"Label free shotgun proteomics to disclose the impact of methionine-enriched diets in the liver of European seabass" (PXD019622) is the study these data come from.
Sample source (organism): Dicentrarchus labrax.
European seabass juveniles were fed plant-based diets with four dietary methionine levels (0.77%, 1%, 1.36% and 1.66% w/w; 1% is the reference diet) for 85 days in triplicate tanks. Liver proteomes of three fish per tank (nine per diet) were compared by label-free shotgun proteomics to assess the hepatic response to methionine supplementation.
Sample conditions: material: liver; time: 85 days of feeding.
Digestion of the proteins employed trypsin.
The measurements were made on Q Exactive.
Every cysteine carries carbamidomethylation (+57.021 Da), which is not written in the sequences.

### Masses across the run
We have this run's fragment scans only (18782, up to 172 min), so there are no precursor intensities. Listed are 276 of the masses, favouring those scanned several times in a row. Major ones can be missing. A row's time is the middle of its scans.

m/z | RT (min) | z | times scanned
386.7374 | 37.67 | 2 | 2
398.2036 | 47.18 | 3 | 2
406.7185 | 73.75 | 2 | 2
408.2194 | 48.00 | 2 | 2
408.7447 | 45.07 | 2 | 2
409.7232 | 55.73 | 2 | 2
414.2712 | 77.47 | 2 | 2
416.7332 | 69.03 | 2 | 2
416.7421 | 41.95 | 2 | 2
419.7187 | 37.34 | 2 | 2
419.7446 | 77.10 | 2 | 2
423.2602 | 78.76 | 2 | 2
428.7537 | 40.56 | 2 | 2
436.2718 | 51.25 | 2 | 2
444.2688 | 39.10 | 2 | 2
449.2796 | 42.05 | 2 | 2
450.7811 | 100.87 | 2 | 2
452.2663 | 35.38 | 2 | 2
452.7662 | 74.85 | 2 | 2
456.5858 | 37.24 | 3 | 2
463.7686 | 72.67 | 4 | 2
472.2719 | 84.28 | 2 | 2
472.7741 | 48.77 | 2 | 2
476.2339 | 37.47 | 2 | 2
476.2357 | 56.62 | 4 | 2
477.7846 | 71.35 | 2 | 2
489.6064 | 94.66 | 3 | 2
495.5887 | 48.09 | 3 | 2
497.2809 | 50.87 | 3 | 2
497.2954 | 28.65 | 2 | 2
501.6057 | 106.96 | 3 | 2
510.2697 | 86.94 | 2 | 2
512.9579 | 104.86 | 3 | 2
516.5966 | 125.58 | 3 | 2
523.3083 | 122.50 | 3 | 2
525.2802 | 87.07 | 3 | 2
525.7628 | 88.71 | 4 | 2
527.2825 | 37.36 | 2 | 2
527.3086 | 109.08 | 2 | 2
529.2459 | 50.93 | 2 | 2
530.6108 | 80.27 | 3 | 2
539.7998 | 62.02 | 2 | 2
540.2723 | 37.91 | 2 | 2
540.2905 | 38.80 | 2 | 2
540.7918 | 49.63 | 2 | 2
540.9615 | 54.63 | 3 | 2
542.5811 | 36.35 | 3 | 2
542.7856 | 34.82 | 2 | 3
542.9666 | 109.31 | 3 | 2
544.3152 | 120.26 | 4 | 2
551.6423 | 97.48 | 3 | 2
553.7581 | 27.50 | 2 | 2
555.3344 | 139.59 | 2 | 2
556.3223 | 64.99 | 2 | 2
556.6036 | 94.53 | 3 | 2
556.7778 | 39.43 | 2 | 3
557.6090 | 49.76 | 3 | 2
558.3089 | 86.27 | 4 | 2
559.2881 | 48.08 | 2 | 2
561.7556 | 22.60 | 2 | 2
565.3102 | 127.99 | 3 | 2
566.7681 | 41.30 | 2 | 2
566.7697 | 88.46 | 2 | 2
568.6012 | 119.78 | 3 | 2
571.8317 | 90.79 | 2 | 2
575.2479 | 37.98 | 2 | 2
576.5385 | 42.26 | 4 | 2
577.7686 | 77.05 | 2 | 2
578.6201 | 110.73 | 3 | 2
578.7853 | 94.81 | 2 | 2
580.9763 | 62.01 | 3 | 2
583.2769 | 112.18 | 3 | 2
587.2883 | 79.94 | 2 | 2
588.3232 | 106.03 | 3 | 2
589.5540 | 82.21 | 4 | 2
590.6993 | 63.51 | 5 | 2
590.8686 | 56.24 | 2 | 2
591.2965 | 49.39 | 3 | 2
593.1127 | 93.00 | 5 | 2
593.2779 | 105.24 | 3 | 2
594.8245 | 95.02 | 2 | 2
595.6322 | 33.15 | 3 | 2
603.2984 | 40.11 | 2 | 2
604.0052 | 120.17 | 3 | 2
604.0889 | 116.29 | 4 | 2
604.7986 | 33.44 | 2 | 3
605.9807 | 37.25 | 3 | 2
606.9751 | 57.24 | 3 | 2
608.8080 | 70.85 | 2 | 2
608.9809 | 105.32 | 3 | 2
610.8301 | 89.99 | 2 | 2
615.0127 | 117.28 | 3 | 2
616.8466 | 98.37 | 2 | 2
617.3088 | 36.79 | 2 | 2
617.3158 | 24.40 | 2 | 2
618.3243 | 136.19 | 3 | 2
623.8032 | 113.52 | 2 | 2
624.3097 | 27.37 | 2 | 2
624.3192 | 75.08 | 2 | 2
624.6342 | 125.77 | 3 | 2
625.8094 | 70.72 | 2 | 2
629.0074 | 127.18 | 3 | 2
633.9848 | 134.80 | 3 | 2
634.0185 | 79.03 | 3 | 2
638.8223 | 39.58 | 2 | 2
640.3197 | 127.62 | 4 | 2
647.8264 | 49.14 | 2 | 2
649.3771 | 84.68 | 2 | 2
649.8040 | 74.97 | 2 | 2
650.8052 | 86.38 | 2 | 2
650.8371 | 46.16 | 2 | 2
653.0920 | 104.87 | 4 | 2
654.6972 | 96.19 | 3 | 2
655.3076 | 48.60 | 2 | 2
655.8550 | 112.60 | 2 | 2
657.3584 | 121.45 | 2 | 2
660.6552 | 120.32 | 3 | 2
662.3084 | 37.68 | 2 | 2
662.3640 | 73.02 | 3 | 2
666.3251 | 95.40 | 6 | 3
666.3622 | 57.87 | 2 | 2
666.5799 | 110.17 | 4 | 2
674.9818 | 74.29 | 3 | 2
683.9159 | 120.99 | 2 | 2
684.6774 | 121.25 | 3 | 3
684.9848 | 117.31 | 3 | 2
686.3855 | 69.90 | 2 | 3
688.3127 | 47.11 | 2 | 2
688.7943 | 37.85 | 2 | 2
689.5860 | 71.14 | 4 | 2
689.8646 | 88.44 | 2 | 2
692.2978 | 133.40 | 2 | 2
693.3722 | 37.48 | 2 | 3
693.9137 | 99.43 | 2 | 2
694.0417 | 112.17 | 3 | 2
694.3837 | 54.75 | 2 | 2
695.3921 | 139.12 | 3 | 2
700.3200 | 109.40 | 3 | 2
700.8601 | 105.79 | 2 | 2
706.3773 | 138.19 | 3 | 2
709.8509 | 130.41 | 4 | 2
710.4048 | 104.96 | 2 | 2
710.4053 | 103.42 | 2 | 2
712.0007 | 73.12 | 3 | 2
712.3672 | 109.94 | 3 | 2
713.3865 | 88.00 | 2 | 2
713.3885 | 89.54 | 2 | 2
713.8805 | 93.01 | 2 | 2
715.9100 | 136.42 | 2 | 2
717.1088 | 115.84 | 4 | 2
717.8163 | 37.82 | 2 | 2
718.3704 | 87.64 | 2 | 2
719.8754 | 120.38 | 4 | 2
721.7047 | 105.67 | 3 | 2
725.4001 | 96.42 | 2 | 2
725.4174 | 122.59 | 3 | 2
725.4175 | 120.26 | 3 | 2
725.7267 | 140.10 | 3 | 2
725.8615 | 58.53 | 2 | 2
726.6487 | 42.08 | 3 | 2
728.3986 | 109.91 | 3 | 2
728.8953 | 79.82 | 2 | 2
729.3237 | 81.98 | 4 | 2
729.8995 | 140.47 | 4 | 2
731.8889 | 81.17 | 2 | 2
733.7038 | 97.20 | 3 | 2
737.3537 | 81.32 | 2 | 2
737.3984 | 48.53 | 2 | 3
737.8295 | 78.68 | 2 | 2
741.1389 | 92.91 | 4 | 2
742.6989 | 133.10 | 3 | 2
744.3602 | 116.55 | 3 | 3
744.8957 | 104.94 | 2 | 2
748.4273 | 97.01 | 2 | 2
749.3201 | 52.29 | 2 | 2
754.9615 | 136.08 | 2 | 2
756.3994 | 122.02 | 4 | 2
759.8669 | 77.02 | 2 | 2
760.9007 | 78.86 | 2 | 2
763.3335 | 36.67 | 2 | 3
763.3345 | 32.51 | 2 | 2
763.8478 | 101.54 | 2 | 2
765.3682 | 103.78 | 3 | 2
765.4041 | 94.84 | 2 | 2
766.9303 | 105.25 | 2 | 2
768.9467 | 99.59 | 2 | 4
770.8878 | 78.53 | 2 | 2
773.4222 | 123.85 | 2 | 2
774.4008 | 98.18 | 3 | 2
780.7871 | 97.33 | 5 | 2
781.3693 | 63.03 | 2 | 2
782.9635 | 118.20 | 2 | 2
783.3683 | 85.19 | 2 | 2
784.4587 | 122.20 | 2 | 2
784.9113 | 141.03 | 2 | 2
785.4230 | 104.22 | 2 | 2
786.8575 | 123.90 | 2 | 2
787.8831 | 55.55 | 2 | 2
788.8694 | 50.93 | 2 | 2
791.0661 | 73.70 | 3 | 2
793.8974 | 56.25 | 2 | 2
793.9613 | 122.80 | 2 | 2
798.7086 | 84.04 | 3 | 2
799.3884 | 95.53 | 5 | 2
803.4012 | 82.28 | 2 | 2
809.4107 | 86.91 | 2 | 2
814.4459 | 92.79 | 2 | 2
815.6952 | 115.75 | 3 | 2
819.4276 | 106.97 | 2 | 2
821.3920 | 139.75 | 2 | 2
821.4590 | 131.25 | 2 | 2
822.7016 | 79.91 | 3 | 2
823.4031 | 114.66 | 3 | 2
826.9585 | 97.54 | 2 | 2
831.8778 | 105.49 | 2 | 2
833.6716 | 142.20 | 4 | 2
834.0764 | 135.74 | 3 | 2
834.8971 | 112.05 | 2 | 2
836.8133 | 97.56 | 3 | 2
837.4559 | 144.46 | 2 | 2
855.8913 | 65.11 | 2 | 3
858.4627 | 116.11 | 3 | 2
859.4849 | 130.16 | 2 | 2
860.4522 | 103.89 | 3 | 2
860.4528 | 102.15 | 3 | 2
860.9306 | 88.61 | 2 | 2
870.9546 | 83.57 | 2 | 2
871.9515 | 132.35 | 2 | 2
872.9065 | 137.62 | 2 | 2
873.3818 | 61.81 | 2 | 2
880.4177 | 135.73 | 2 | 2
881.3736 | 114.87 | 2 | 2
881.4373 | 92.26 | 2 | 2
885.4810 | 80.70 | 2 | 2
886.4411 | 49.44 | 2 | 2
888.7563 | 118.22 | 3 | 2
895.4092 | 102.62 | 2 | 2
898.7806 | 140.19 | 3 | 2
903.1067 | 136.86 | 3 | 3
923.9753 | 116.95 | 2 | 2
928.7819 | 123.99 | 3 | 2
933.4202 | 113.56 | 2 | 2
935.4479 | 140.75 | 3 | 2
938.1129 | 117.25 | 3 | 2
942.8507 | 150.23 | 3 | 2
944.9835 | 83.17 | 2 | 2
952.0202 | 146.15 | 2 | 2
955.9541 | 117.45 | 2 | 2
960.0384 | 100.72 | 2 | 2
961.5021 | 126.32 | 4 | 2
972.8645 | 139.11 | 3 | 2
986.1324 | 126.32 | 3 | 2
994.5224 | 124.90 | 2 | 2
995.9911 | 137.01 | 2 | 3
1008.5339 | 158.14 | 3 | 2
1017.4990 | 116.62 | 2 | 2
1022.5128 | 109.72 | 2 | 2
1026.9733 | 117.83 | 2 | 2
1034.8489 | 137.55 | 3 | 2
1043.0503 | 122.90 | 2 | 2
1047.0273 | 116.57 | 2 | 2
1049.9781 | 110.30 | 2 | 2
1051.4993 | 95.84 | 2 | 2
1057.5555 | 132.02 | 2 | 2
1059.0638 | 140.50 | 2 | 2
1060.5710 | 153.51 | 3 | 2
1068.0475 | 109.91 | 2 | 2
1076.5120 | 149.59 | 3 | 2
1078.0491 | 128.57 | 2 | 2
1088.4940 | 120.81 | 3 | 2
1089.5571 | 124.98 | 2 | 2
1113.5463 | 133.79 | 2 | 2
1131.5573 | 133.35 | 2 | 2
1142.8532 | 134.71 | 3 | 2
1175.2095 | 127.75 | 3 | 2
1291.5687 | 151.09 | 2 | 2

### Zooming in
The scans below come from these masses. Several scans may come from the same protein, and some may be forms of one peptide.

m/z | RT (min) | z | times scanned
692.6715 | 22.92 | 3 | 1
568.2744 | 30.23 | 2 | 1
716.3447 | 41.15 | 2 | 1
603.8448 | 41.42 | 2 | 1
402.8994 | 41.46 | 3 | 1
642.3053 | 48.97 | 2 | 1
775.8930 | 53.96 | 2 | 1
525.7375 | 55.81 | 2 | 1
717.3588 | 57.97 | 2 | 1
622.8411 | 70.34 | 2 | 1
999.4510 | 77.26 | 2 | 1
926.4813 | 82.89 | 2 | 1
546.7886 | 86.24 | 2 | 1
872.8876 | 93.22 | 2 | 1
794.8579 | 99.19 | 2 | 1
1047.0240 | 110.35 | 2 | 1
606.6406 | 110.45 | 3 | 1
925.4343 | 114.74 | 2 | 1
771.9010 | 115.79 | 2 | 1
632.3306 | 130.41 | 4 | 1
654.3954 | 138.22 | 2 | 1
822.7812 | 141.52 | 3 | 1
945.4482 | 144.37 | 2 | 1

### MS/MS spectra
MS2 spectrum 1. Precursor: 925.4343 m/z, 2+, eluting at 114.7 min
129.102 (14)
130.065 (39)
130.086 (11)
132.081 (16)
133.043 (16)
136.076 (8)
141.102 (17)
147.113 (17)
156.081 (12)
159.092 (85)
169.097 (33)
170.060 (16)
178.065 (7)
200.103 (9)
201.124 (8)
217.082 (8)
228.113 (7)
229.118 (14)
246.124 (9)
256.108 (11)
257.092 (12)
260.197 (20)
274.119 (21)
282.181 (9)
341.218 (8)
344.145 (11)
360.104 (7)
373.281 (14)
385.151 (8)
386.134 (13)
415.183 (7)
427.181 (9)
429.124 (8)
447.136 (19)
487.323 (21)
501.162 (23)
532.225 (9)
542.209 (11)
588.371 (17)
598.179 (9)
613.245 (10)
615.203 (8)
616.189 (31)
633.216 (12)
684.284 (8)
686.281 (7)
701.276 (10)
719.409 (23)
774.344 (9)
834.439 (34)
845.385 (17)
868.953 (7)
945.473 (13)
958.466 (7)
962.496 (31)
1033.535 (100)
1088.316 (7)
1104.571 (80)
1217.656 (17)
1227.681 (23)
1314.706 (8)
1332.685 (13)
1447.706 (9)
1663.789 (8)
Peak labels: y1 +K (147.113), y2 +I (260.197), y3 +I (373.281), y4 +N (487.323), y5 +T (588.371), y6 +M (719.409), y7 +D (834.439), y8 +Q (962.496), y9 +A (1033.535), y10 +A (1104.571), y11 +L (1217.656), y12 +D (1332.685), y13 +D (1447.706), y15 +SE (1663.789), b2 +WS (274.119), b5 +EDD (633.216), y1-H2O (129.102), y1-NH3 (130.086), y8-NH3 (945.473), b2-H2O (256.108), b3-H2O (385.151), b5-H2O (615.203), a2 (246.124), int. AQ (200.103), int. DL-CO (201.124), int. SE (217.082), int. DL (229.118), int. NII (341.218), int. DDL (344.145), int. EDD (360.104), int. DDLA (415.183), int. SEDD (447.136), W immonium (159.092)
Putative peptide: WSEDDLAAQDMTNIIK
Match probability: 0.99
From: Holocytochrome c-type synthase (LOC127369177, A0A8P4K4W3)

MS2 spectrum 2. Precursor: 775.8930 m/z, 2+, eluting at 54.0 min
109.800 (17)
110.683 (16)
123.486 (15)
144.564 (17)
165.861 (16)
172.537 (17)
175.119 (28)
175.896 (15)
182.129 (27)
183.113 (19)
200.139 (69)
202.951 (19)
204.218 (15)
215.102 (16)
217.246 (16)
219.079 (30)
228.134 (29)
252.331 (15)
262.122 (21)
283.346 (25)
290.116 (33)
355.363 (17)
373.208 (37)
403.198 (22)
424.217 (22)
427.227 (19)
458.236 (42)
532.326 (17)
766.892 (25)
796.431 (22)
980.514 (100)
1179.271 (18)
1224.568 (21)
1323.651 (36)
Peak labels: y1 +R (175.119), y4 +PAD (458.236), y7 +PQL (796.431), y9 +PS (980.514), y12 +VDE (1323.651), b2 +QV (228.134), b4-H2O (424.217), a2 (200.139), p-H2O++ (766.892), int. VD (215.102)
Putative peptide: QVVDEPSPQLPADR
Match probability: 0.90
From: mitogen-activated protein kinase kinase (LOC127356502, A0A8C4HI07)

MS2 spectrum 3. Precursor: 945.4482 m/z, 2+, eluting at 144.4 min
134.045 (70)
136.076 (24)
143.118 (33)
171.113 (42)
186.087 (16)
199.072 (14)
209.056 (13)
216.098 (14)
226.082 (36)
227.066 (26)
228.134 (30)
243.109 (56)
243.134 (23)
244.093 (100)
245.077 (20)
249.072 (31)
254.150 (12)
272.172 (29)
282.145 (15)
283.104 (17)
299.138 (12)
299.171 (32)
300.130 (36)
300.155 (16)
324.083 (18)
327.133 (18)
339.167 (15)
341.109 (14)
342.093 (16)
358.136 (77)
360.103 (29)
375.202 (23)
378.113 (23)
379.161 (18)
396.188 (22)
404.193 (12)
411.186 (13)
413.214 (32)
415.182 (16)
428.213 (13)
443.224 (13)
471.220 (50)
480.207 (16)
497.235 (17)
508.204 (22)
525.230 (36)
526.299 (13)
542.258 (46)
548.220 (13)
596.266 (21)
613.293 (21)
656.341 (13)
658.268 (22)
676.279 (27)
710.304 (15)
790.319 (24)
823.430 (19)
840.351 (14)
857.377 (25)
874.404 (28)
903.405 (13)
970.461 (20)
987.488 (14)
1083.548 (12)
Peak labels: y1 +D (134.045), y2 +D (249.072), y3 +E (378.113), y5 +GL (548.220), y6 +Q (676.279), y7 +N (790.319), y8 +L (903.405), b2 +NE (244.093), b3 +N (358.136), b4 +L (471.220), b5 +A (542.258), b6 +A (613.293), b8 +NF (874.404), b9 +L (987.488), y3-H2O (360.103), y6-H2O (658.268), b2-H2O (226.082), b2-NH3 (227.066), b3-NH3 (341.109), b5-NH3 (525.230), b6-NH3 (596.266), b7-NH3 (710.304), b8-NH3 (857.377), b9-NH3 (970.461), b10-NH3 (1083.548), a2 (216.098), a4 (443.224), int. GL-CO (143.118), int. GL (171.113), int. AN (186.087), int. NL (228.134), int. NQ (243.109), int. LE (243.134), int. ED (245.077), int. GLE-H2O (282.145), int. NLA (299.171), int. NQG (300.130), int. GLE (300.155), int. NFL (375.202), int. AANF (404.193), int. LNQG (413.214), int. GLED (415.182), int. ENLA (428.213)
Putative peptide: NENLAANFLLNQGLEDD
Match probability: 0.99
From: UV excision repair protein RAD23 (rad23aa, A0A8P4KBJ0)

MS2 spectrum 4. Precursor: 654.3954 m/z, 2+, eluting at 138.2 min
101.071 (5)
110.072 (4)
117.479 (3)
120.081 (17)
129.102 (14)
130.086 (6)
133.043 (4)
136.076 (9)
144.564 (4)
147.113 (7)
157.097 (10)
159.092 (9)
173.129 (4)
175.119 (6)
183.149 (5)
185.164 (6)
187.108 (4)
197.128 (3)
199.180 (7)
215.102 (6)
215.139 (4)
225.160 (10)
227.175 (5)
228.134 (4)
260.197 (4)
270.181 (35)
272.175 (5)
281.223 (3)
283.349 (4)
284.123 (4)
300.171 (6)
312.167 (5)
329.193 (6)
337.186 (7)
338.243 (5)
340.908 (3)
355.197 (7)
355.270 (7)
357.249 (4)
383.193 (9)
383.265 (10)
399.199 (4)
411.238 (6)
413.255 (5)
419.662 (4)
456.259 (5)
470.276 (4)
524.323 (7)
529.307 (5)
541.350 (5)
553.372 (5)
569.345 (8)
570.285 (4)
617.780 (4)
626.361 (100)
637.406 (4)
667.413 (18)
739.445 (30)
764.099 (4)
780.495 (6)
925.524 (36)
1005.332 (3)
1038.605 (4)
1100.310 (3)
Peak labels: y1 +R (175.119), y3 +PG (329.193), y5 +LS (529.307), y6 +P (626.361), y7 +I (739.445), y8 +W (925.524), y9 +L (1038.605), b2 +GV (157.097), b3 +L (270.181), b4 +L (383.265), b5 +W (569.345), y3-NH3 (312.167), y4-NH3 (399.199), a2 (129.102), a4 (355.270), a5 (541.350), int. LL-CO (199.180), int. LL (227.175), int. LW-CO (272.175), int. LW (300.171), int. LSPG (355.197), int. LLW (413.255), W immonium (159.092)
Putative peptide: GVLLWIPLSPGR
Match probability: 0.99
From: Phosphoribosylformylglycinamidine synthase (pfas, A0A8C4HLA2)

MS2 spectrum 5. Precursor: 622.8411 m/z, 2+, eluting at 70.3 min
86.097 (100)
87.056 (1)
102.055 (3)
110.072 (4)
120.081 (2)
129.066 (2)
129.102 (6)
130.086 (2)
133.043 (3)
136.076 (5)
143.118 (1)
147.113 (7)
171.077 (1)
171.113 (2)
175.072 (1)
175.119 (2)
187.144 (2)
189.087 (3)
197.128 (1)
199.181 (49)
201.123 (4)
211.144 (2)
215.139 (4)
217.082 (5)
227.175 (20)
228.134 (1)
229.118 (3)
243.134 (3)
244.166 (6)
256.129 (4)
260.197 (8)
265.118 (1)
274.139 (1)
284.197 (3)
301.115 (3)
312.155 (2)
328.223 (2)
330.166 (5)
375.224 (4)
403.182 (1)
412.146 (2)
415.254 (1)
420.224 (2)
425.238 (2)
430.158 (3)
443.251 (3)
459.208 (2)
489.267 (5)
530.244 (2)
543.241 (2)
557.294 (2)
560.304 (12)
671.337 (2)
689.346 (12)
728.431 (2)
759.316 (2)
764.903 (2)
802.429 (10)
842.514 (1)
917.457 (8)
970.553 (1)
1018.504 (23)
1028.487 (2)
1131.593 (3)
Peak labels: y1 +K (147.113), y2 +L (260.197), y3 +D (375.224), y4 +N (489.267), y5 +A (560.304), y6 +E (689.346), y7 +I (802.429), y8 +D (917.457), y9 +T (1018.504), y10 +L (1131.593), b2 +IL (227.175), b3 +T (328.223), b4 +D (443.251), y1-H2O (129.102), y1-NH3 (130.086), y6-H2O (671.337), y10-H2O++ (557.294), b4-H2O (425.238), a2 (199.181), a4 (415.254), int. LT-CO (187.144), int. TD-CO (189.087), int. LT-H2O (197.128), int. DI-CO (201.123), int. LT (215.139), int. TD (217.082), int. DI (229.118), int. IE (243.134), int. AND (301.115), int. LTD-H2O (312.155), int. LTD (330.166), int. EAND (430.158), int. TDIE (459.208), L/I immonium (86.097), N immonium (87.056), E immonium (102.055)
Putative peptide: ILTDIEANDLK
Match probability: 0.99
From: 5-phosphohydroxy-L-lysine phospho-lyase (phykpl, A0A8C4FDV3)

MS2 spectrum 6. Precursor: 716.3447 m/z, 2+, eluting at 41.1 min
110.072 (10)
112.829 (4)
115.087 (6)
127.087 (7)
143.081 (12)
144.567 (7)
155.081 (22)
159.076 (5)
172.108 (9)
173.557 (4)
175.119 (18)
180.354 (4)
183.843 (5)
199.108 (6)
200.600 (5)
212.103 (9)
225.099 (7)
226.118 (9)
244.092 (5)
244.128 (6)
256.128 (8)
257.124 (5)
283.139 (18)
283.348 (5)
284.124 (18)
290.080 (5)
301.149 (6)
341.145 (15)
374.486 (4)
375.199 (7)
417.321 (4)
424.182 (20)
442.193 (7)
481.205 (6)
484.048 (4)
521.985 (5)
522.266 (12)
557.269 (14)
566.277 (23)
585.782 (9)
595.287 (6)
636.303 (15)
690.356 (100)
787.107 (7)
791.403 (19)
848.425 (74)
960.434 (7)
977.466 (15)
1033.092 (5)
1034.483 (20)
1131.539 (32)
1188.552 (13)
Peak labels: y1 +R (175.119), y3 +AE (375.199), y4 +F (522.266), y6 +PA (690.356), y7 +T (791.403), y8 +G (848.425), y9 +E (977.466), y10 +G (1034.483), y11 +P (1131.539), y11++ (566.277), y12 +G (1188.552), b2 +AA (143.081), b3 +T (244.128), b4 +G (301.149), y9-NH3 (960.434), y11-H2O++ (557.269), y12-H2O++ (585.782), y13-H2O++ (636.303), b3-H2O (226.118), b4-H2O (283.139), a2 (115.087), int. GP-CO (127.087), int. GP (155.081), int. TG (159.076), int. TP (199.108), int. GPG (212.103), int. GEG (244.092), int. TGP (256.128), int. PGE (284.124), int. GPGE (341.145), int. PGEGT (442.193)
Putative peptide: AATGPGEGTPAFAER
Match probability: 0.99
From: Staphylococcal nuclease domain-containing protein (snd1, A0A8P4FZI6)

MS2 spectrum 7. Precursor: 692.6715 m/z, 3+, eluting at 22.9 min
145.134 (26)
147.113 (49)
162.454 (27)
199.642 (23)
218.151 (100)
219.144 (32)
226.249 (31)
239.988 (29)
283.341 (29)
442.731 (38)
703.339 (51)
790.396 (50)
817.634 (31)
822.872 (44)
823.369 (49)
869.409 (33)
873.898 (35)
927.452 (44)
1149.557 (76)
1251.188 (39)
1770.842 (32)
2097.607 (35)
Peak labels: y1 +K (147.113), y2 +A (218.151), y7 (790.396), y8 +H (927.452), b7 (703.339), b11 (1149.557), b15++ (822.872), b9-H2O (869.409), b15++ isotope (823.369)
Putative peptide: RETTGTGPSVYHENDTIAK
Match probability: 0.90
From: VPS26, retromer complex component B (A0A8P4GUD3)

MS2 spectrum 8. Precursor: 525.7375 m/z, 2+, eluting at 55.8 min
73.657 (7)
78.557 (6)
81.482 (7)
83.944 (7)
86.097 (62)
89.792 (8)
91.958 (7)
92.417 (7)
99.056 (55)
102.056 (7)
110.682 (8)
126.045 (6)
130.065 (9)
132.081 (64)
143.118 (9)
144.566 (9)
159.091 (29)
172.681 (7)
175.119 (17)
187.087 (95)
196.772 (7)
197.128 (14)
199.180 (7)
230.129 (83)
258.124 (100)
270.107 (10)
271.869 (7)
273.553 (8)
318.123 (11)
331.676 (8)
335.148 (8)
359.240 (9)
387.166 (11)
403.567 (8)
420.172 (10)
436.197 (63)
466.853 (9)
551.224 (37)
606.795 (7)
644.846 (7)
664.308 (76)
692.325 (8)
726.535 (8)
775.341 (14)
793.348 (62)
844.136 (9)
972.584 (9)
Peak labels: y1 +R (175.119), y2 +C (335.148), y3 +T (436.197), y4 +D (551.224), y5 +L (664.308), y6 +E (793.348), b2 +AW (258.124), b3 +E (387.166), y2-NH3 (318.123), y6-H2O (775.341), a2 (230.129), L/I immonium (86.097), E immonium (102.056), W immonium (159.091)
Putative peptide: AWELDTCR
Match probability: 0.99
From: Coatomer subunit alpha (copa, A0A8C4DT67)

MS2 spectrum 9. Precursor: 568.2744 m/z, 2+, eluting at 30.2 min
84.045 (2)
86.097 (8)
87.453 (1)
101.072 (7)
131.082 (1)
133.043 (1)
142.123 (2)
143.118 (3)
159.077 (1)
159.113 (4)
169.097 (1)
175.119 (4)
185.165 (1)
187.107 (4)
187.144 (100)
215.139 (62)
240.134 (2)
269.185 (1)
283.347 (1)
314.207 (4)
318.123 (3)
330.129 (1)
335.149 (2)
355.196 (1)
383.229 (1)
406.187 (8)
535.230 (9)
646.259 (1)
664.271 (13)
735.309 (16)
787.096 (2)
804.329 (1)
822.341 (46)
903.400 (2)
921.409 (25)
Peak labels: y1 +R (175.119), y2 +C (335.149), y3 +A (406.187), y4 +E (535.230), y5 +E (664.271), y6 +A (735.309), y7 +S (822.341), y8 +V (921.409), b2 +TL (215.139), b3 +V (314.207), y2-NH3 (318.123), y5-H2O (646.259), y7-H2O (804.329), y8-H2O (903.400), b4-H2O (383.229), a2 (187.144), int. SA-CO (131.082), int. SA (159.077), int. VS-CO (159.113), int. VS-H2O (169.097), int. VS (187.107), int. AEE (330.129), E-H2O immonium (84.045), L/I immonium (86.097), C(cam) immonium (133.043)
Putative peptide: TLVSAEEACR
Match probability: 0.99
From: Staphylococcal nuclease domain-containing protein (snd1, A0A8P4FZI6)

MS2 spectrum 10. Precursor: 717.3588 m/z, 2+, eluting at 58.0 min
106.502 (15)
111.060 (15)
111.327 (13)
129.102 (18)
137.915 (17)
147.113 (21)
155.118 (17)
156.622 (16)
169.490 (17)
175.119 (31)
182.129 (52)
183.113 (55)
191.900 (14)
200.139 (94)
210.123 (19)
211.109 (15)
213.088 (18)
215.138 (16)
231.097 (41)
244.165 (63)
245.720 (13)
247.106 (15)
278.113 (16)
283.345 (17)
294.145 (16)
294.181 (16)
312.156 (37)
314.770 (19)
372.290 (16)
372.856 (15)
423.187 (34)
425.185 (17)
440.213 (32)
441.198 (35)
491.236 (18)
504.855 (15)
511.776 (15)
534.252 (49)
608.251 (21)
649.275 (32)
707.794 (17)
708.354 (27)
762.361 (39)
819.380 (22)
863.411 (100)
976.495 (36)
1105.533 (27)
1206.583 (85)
Peak labels: y1 +R (175.119), y4 +TEE (534.252), y5 +D (649.275), y6 +I (762.361), y7 +T (863.411), y8 +L (976.495), y9 +E (1105.533), y10 +T (1206.583), b2-H2O (210.123), b2-NH3 (211.109), b3-NH3 (312.156), b4-H2O (440.213), b4-NH3 (441.198), a2 (200.139), p-H2O++ (708.354), int. TE-H2O (213.088), int. LT (215.138), int. TE (231.097)
Putative peptide: QVTELTIDTEER
Match probability: 0.99
From: a variant or close relative of Eukaryotic translation initiation factor 4 gamma, 1a (A0A8P4KB37)

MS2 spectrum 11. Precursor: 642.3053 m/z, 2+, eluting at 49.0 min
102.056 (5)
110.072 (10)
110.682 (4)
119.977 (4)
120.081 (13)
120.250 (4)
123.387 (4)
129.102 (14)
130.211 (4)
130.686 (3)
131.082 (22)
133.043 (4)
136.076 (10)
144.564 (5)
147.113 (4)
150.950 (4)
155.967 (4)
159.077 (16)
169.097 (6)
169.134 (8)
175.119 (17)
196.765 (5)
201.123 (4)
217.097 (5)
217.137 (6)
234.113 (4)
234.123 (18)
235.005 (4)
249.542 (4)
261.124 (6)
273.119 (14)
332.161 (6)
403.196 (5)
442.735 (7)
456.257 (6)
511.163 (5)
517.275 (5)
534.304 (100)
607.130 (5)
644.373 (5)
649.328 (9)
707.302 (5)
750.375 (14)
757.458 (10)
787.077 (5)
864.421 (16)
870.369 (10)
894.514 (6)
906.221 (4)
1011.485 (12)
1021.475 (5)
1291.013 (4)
Peak labels: y1 +R (175.119), y4 +PYV (534.304), y5 +D (649.328), y6 +T (750.375), y7 +N (864.421), y8 +F (1011.485), b2 +SA (159.077), b3 +N (273.119), y4-NH3 (517.275), a2 (131.082), int. PY (261.124), F immonium (120.081), Y immonium (136.076)
Putative peptide: SANFNTDPYVR
Match probability: 0.99
From: Protein argonaute-2 (AGO2, A0A8C4ENB0)

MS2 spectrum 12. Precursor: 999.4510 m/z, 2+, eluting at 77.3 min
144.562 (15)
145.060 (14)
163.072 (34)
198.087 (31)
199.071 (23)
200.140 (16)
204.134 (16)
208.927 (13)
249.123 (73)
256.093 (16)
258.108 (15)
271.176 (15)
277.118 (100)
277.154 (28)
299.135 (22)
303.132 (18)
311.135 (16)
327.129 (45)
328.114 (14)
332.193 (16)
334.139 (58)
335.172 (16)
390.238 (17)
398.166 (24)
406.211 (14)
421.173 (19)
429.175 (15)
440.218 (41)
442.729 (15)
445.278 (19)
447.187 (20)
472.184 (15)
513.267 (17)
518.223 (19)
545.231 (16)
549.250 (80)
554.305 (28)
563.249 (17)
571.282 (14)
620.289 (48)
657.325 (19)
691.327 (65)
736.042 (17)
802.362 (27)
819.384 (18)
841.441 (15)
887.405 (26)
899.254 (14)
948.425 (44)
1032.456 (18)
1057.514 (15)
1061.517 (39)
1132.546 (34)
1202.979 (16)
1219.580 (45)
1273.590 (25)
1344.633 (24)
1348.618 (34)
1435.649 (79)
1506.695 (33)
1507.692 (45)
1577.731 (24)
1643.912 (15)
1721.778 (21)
Peak labels: y2 +SG (163.072), y5 +KEE (549.250), y6 +A (620.289), y7 +A (691.327), y8 +Q (819.384), y9 +E (948.425), y10 +L (1061.517), y11 +A (1132.546), y12 +S (1219.580), y13 +E (1348.618), y14 +S (1435.649), y15 +A (1506.695), y18 +GSA (1721.778), b2 +FE (277.118), b3 +G (334.139), b4 +S (421.173), b6 +AA (563.249), b16 (1577.731), y2-H2O (145.060), y8-NH3 (802.362), b6-H2O (545.231), b11-H2O (1032.456), a2 (249.123), int. AK (200.140), int. EQ (258.108), int. AAK (271.176), y15 isotope (1507.692)
Putative peptide: FEGSAASESALEQAAKEESG
Match probability: 0.99
From: VPS26, retromer complex component B (A0A8P4GUD3)

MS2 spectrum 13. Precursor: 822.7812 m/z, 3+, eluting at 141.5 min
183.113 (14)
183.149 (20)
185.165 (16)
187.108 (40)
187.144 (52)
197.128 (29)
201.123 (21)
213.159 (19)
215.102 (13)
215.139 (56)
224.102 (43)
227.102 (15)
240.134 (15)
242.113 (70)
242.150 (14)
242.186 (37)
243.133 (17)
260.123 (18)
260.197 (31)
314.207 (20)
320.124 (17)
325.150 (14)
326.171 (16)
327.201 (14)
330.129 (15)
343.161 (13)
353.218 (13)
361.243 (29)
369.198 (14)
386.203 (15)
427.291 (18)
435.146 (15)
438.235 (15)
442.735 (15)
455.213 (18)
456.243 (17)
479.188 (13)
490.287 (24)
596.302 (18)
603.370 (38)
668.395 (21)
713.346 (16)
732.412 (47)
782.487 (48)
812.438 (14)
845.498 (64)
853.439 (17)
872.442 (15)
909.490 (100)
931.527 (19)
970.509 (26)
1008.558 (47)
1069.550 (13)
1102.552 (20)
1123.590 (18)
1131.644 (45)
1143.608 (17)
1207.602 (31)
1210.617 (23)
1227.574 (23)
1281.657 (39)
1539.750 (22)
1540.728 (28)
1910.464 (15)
Peak labels: y2 +IK (260.197), y3 +T (361.243), y4 +E (490.287), y5 +L (603.370), y6 +E (732.412), y7 +L (845.498), y8 +Y (1008.558), y9 +D (1123.590), y10 +S (1210.617), y11 +A (1281.657), y13 +EE (1539.750), b3 +GTT (260.123), y2-H2O (242.186), b3-H2O (242.113), b5-H2O (456.243), b7-H2O (668.395), int. TLV (314.207), int. EEA (330.129), int. ITLV (427.291)
Putative peptide: GTTITLVLKEEASDYLELETIK
Match probability: 0.99
From: Endoplasmin (A0A8C4HS86)

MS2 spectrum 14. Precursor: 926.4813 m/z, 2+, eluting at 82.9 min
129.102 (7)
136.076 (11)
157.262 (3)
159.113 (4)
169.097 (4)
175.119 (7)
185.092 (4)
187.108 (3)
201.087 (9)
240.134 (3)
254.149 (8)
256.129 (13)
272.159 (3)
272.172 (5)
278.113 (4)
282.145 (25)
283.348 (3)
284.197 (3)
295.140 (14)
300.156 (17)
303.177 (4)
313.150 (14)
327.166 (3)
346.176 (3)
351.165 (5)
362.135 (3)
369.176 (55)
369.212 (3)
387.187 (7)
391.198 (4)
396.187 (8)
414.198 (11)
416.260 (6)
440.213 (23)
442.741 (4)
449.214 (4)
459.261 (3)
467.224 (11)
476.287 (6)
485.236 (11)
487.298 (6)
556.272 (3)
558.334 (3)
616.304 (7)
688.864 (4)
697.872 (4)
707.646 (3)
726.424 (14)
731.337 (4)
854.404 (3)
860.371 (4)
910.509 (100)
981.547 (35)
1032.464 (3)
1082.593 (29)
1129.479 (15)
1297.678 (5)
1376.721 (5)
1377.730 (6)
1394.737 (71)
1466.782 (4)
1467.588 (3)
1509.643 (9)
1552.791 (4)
Peak labels: y1 +R (175.119), y2 +Q (303.177), y3 +L (416.260), y4 +A (487.298), y5 +A (558.334), y7 +PA (726.424), y9 +PS (910.509), y10 +A (981.547), y11 +T (1082.593), y13 +SQ (1297.678), y14 +P (1394.737), y14++ (697.872), b2 +(ac)-AS (201.087), b3 +V (300.156), b4 +S (387.187), y14-H2O (1376.721), y14-H2O++ (688.864), b3-H2O (282.145), b4-H2O (369.176), b5-H2O (440.213), a3 (272.159), int. SV-CO (159.113), int. AP (169.097), int. PS (185.092), int. SV (187.108), int. PAA (240.134), int. SAP (256.129), int. PSQ-H2O (295.140), int. PSQ (313.150), int. SPAA (327.166), int. PSQT (414.198), int. PSQTA (485.236), y14-H2O isotope (1377.730)
Putative peptide: (ac)-ASVSAPSQTAPSPAAALQR
Match probability: 0.99
From: Staphylococcal nuclease domain-containing protein (snd1, A0A8P4FZI6)

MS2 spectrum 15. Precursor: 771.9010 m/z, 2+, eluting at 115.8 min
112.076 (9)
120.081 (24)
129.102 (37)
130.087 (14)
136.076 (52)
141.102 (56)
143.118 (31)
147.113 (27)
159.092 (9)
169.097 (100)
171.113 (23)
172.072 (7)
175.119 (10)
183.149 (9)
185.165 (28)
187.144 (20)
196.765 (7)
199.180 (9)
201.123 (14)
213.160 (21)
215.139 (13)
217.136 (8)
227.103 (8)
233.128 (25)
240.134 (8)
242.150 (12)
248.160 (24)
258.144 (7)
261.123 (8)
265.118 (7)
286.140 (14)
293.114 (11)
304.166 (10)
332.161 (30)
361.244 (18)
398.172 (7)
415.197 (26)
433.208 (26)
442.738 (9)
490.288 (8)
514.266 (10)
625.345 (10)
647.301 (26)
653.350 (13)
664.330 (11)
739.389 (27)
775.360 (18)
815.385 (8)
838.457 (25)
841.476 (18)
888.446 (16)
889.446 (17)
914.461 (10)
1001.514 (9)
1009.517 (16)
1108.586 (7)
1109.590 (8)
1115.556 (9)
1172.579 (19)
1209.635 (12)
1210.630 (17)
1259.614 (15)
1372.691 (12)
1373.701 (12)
Peak labels: y1 +R (175.119), y5 (625.345), y6 +N (739.389), y7 +V (838.457), y8 +Y (1001.514), y9 +N (1115.556), y10 +G (1172.579), y11 +S (1259.614), y12 +L (1372.691), b2 +AV (171.113), a2 (143.118), int. LSG-H2O (240.134), int. LSG (258.144), int. FGV (304.166), F immonium (120.081), Y immonium (136.076), y12 isotope (1373.701)
Putative peptide: AVLSGNYVNFGVFR
Match probability: 0.90
From: Exportin 7 (A0A8C4DX40)

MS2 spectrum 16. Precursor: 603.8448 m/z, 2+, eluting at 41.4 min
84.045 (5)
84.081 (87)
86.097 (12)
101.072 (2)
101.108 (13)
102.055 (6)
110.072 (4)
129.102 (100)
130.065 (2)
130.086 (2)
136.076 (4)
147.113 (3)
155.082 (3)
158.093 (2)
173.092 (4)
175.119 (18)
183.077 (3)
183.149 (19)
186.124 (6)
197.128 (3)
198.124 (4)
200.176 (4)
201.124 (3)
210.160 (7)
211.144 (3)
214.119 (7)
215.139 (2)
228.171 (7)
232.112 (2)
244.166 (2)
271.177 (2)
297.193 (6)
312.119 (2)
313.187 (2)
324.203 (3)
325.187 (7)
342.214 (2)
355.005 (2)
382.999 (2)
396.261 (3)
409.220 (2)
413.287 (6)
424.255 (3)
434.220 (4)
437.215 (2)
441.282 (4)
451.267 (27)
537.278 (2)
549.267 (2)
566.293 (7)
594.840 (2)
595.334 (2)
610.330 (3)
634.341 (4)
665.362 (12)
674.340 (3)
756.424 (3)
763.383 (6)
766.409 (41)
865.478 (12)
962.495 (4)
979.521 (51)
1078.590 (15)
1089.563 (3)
Peak labels: y1 +R (175.119), y3 +YI (451.267), y4 +D (566.293), y5 +V (665.362), y6 +T (766.409), y7 +V (865.478), y8 +N (979.521), y9 +V (1078.590), b2 +KV (228.171), b3 +N (342.214), b4 +V (441.282), b7 +TVD (756.424), y1-NH3 (158.093), y2-NH3 (271.177), y4-NH3 (549.267), y8-NH3 (962.495), b2-H2O (210.160), b2-NH3 (211.144), b3-H2O (324.203), b3-NH3 (325.187), b4-NH3 (424.255), a1 (101.108), a2 (200.176), a4 (413.287), p-H2O++ (594.840), p-NH3++ (595.334), int. VN-CO (186.124), int. VT (201.124), int. VN (214.119), int. VNV (313.187), K-NH3 immonium (84.081), L/I immonium (86.097), Y immonium (136.076)
Putative peptide: KVNVTVDYIR
Match probability: 0.99
From: Staphylococcal nuclease domain-containing protein (snd1, A0A8P4FZI6)

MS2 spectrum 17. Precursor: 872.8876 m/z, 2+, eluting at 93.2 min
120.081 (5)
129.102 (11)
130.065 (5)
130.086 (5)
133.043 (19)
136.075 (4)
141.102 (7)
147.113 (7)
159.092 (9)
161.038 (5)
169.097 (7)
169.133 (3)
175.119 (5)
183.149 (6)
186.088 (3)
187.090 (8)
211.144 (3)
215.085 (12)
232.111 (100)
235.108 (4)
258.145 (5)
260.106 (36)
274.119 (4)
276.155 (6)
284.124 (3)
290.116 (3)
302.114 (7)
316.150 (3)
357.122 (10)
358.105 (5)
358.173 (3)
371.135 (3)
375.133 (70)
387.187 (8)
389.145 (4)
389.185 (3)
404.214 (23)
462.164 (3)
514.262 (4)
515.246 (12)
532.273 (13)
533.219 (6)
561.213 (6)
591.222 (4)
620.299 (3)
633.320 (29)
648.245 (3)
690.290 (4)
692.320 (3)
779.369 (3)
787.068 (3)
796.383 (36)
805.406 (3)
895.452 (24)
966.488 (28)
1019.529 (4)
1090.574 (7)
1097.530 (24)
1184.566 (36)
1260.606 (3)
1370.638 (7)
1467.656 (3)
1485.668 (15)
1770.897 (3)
Peak labels: y1 +K (147.113), y2 +E (276.155), y4 +GA (404.214), y5 +Q (532.273), y6 +T (633.320), y7 +Y (796.383), y8 +V (895.452), y9 +A (966.488), y10 +M (1097.530), y11 +S (1184.566), y12 +W (1370.638), y13 +D (1485.668), b2 +CV (260.106), b3 +D (375.133), b4 +W (561.213), b5 +S (648.245), y1-H2O (129.102), y1-NH3 (130.086), y2-H2O (258.145), y4-NH3 (387.187), y5-H2O (514.262), y5-NH3 (515.246), y13-H2O (1467.656), b3-H2O (357.122), a1 (133.043), a2 (232.111), a4 (533.219), int. QG (186.088), int. WS (274.119), int. SMA (290.116), int. DW (302.114), int. TQGA (358.173), int. DWS-H2O (371.135), int. DWS (389.145), int. SMAV (389.185), Y immonium (136.075), W immonium (159.092)
Putative peptide: CVDWSMAVYTQGAEK
Match probability: 0.99
From: Staphylococcal nuclease domain-containing protein (snd1, A0A8P4FZI6)

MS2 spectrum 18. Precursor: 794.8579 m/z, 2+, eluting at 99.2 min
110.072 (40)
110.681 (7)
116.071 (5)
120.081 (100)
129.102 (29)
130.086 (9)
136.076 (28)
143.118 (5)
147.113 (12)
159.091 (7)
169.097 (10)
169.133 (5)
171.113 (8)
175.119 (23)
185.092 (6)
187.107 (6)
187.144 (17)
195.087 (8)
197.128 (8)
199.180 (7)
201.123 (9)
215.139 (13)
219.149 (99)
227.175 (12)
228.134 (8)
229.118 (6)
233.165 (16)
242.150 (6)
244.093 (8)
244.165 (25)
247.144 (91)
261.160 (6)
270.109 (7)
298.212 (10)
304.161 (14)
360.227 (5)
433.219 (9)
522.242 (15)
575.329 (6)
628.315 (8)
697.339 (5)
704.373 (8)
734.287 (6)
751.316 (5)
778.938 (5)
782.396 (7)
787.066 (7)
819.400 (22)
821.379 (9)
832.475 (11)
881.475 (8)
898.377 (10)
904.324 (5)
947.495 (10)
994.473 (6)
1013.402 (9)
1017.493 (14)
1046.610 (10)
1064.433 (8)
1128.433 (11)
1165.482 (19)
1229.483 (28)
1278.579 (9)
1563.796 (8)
Peak labels: y1 +K (147.113), y2 +P (244.165), y4 +MM(ox) (522.242), y6 +ND (751.316), y7 +F (898.377), y8 +D (1013.402), y9 +D (1128.433), y10 +T (1229.483), b2 +VF (247.144), b3 +I (360.227), y1-H2O (129.102), y1-NH3 (130.086), y6-NH3 (734.287), y9-CH4SO (1064.433), y10-CH4SO (1165.482), a2 (219.149), int. IT-CO (187.144), int. IT-H2O (197.128), int. IT (215.139), int. FI-CO (233.165), int. FI (261.160), F immonium (120.081)
Putative peptide: VFITDDFNDMM(ox)PK
Match probability: 0.50
Other possibilities: VFITDDFNDM(ox)MPK (0.50)
Same sequence; the site is what is uncertain.
From: Endoplasmin (A0A8C4HS86)

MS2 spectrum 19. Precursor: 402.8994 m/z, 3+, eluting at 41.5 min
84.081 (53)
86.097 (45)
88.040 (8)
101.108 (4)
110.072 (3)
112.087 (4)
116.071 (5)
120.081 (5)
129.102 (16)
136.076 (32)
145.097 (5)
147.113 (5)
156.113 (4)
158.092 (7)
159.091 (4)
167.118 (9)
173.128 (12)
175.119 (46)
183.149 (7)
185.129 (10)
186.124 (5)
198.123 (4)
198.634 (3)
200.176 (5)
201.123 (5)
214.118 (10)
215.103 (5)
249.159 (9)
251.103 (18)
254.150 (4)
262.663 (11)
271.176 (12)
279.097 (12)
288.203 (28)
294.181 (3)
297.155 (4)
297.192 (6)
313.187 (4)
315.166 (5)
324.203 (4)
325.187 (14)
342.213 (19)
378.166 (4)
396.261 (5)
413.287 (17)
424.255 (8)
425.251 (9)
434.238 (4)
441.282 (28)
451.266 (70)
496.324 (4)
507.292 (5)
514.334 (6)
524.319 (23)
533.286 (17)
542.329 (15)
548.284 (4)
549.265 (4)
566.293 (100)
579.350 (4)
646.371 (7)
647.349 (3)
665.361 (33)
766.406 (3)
Same neutral mass as scan 16, at another charge and at about the same time. Shared peaks include scan 16's b3, b4, y1, y3, y4, y5 and y6.
Peak labels: y1 +R (175.119), y2 +I (288.203), y3 +Y (451.266), y4 +D (566.293), y5 +V (665.361), y6 +T (766.406), b3 +KVN (342.213), b4 +V (441.282), b5 +T (542.329), y1-NH3 (158.092), y2-NH3 (271.176), y3-NH3 (434.238), y4-H2O (548.284), y4-NH3 (549.265), y5-H2O (647.349), b3-H2O (324.203), b3-NH3 (325.187), b4-NH3 (424.255), b5-H2O (524.319), b5-H2O++ (262.663), a1 (101.108), a2 (200.176), a4 (413.287), a5 (514.334), int. VT-CO (173.128), int. VN-CO (186.124), int. VT (201.123), int. VN (214.118), int. VD (215.103), int. DY-CO (251.103), int. DY (279.097), int. NVT-H2O (297.155), int. VNV (313.187), int. NVT (315.166), int. VDY (378.166), K-NH3 immonium (84.081), L/I immonium (86.097), D immonium (88.040), R-NH3 immonium (112.087), Y immonium (136.076)
Putative peptide: KVNVTVDYIR
Match probability: 0.99
From: Staphylococcal nuclease domain-containing protein (snd1, A0A8P4FZI6)

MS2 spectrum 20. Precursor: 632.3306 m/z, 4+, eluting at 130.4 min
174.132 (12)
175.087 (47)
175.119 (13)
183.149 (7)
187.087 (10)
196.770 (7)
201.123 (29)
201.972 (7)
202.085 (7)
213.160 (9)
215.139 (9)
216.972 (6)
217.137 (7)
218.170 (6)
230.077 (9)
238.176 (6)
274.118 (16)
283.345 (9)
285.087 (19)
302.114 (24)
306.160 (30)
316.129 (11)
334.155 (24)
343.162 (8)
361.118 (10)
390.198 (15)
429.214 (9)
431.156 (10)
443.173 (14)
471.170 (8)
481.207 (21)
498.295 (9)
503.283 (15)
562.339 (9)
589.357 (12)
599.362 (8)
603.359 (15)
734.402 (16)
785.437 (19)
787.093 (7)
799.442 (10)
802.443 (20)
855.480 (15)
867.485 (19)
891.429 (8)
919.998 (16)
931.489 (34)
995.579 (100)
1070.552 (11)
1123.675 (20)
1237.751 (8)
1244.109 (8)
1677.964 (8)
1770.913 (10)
Peak labels: y5 (599.362), y6 +W (785.437), y8 +PI (995.579), y8++ (498.295), y9 +K (1123.675), y9++ (562.339), y14++ (855.480), y15++ +E (919.998), y17++ +DW (1070.552), b2 +TV (201.123), int. NDI (343.162), int. MND (361.118), int. WEL (429.214), int. DWE (431.156)
Putative peptide: TVWDWELMNDIKPIWQRPAK
Match probability: 0.90
From: Endoplasmin (A0A8C4HS86)

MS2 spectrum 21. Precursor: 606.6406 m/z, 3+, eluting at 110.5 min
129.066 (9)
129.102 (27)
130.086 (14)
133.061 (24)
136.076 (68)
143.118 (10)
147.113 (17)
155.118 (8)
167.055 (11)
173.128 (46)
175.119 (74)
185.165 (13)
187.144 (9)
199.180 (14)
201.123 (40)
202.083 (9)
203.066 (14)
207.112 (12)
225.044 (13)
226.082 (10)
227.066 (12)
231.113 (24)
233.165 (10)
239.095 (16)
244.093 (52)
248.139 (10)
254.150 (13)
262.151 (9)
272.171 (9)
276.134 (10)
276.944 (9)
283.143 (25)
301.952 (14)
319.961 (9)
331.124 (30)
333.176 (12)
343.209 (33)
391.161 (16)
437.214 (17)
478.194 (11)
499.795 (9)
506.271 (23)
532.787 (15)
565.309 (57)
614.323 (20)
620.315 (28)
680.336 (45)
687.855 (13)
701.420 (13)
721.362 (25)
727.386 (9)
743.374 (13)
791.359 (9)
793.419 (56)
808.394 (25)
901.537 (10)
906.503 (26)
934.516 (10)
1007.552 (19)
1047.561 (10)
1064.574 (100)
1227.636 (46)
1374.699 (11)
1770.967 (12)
Peak labels: y1 +R (175.119), y3 +FD (437.214), y4 +K (565.309), y5 +D (680.336), y6 +I (793.419), y7 +L (906.503), y8 +T (1007.552), y9 +G (1064.574), y9++ (532.787), y10 +Y (1227.636), y10++ (614.323), y11 +F (1374.699), y11++ (687.855), b2 +LS (201.123), y12-NH3++ (743.374), a2 (173.128), int. SD (203.066), int. DQ (244.093), int. QF-CO (248.139), int. QF (276.134), int. SDQ (331.124), int. DQF (391.161), int. SDQF (478.194), Y immonium (136.076)
Putative peptide: LSDQFYGTLIDKFDR
Match probability: 0.99
From: Programmed cell death protein 6 (PDCD6, E6ZID5)

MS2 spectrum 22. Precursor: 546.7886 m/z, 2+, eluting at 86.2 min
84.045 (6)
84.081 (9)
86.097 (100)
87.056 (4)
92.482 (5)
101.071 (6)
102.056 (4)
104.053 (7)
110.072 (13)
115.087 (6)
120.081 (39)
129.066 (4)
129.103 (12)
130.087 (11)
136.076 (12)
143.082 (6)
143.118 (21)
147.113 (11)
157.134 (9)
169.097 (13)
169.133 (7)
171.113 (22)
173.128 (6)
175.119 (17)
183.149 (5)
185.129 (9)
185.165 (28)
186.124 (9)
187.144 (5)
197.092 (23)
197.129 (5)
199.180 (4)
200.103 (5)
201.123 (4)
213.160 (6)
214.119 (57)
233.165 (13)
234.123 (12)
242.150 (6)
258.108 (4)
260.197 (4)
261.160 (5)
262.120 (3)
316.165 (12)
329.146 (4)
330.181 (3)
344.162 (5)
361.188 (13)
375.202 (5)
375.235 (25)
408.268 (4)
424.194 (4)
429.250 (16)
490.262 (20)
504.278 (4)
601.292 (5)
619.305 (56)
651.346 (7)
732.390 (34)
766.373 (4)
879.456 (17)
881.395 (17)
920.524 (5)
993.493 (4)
Peak labels: y1 +R (175.119), y3 +SL (375.235), y4 +D (490.262), y5 +E (619.305), y6 +L (732.390), y7 +F (879.456), y8 +N (993.493), b2 +VN (214.119), b3 +F (361.188), y5-H2O (601.292), b2-NH3 (197.092), b3-NH3 (344.162), a2 (186.124), int. SL-CO (173.128), int. SL (201.123), int. FL-CO (233.165), int. NF-CO (234.123), int. FL (261.160), int. NF (262.120), int. NFL (375.202), E-H2O immonium (84.045), L/I immonium (86.097), N immonium (87.056), E immonium (102.056), F immonium (120.081)
Putative peptide: VNFLEDSLR
Match probability: 0.99
From: Motile sperm domain containing 2 (mospd2, A0A8C4IR81)

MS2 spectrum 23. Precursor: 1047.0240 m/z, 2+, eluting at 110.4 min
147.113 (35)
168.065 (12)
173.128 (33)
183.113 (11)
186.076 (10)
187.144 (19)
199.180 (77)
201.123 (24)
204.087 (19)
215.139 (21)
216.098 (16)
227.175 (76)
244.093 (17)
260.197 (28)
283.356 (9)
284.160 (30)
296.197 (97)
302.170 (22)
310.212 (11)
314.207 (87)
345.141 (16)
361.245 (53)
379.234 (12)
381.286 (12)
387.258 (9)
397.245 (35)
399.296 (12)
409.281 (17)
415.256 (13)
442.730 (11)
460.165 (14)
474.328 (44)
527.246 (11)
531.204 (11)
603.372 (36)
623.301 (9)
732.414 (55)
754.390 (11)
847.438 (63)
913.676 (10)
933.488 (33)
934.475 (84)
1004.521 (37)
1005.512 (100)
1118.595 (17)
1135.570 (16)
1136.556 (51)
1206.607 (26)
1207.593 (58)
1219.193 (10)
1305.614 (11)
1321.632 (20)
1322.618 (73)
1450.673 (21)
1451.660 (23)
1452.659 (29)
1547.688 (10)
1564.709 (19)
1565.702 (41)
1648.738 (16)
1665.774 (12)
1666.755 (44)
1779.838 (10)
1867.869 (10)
Peak labels: y1 +K (147.113), y2 +I (260.197), y3 +T (361.245), y4 +L (474.328), y5 +E (603.372), y6 +E (732.414), y7 +N(deam) (847.438), y8 +S (934.475), y9 +A (1005.512), y10 +M (1136.556), y11 +A (1207.593), y12 +D (1322.618), y13 +E (1451.660), y14 +N (1565.702), y15 +T (1666.755), y16 +L (1779.838), b2 +LL (227.175), b3 +S (314.207), y14-H2O (1547.688), y15-H2O (1648.738), b3-H2O (296.197), b4-H2O (409.281), b7-NH3 (754.390), a2 (199.180), int. LS-CO (173.128), int. LS-H2O (183.113), int. LT-CO (187.144), int. LS (201.123), int. LT (215.139), int. TN (216.098), int. NE (244.093), int. SLT-H2O (284.160), int. SLT (302.170), int. TNE (345.141), int. LSLT (415.256), int. TNED (460.165), y13 isotope (1452.659)
Putative peptide: LLSLTNEDAMASN(deam)EELTIK
Match probability: 0.98
From: Endoplasmin (A0A8C4HS86)

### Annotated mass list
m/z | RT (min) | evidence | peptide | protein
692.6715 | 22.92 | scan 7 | RETTGTGPSVYHENDTIAK | VPS26, retromer complex component B (A0A8P4GUD3)
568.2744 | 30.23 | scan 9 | TLVSAEEACR | snd1
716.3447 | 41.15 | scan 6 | AATGPGEGTPAFAER | snd1
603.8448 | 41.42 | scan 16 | KVNVTVDYIR | snd1
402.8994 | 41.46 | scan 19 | KVNVTVDYIR | snd1
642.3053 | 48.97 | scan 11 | SANFNTDPYVR | AGO2
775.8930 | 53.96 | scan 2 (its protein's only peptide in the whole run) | QVVDEPSPQLPADR | mitogen-activated protein kinase kinase (A0A8C4HI07) (rests on one peptide)
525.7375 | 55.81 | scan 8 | AWELDTCR | copa
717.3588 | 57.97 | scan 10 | QVTELTIDTEER | a variant or close relative of Eukaryotic translation initiation factor 4 gamma, 1a (A0A8P4KB37)
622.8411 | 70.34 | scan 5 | ILTDIEANDLK | phykpl
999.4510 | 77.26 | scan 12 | FEGSAASESALEQAAKEESG | VPS26, retromer complex component B (A0A8P4GUD3)
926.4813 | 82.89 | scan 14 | (ac)-ASVSAPSQTAPSPAAALQR | snd1
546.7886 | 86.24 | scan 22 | VNFLEDSLR | mospd2
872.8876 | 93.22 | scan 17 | CVDWSMAVYTQGAEK | snd1
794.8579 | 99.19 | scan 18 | VFITDDFNDMM(ox)PK (site uncertain) | Endoplasmin (A0A8C4HS86)
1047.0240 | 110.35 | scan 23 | LLSLTNEDAMASN(deam)EELTIK | Endoplasmin (A0A8C4HS86)
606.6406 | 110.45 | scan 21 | LSDQFYGTLIDKFDR | PDCD6
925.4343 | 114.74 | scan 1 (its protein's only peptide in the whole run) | WSEDDLAAQDMTNIIK | Holocytochrome c-type synthase (A0A8P4K4W3) (rests on one peptide)
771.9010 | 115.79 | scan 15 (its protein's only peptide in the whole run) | AVLSGNYVNFGVFR | Exportin 7 (A0A8C4DX40) (rests on one peptide)
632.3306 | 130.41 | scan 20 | TVWDWELMNDIKPIWQRPAK | Endoplasmin (A0A8C4HS86)
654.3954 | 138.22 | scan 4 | GVLLWIPLSPGR | pfas
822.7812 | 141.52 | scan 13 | GTTITLVLKEEASDYLELETIK | Endoplasmin (A0A8C4HS86)
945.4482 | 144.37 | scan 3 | NENLAANFLLNQGLEDD | rad23aa

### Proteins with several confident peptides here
- Scans 6, 9, 14, 16, 17 and 19: 5 peptides of Staphylococcal nuclease domain-containing protein (snd1, A0A8P4FZI6). These scans cover residues 2-20, 296-310, 415-439 and 643-652 of its 911 residues.
- Scans 7 and 12: 2 peptides of VPS26, retromer complex component B (A0A8P4GUD3). These scans cover residues 204-222 and 306-325 of its 325 residues.
- Scans 13, 18, 20 and 23: 4 peptides of Endoplasmin (A0A8C4HS86). These scans cover residues 117-135, 244-265, 332-351 and 419-431 of its 801 residues.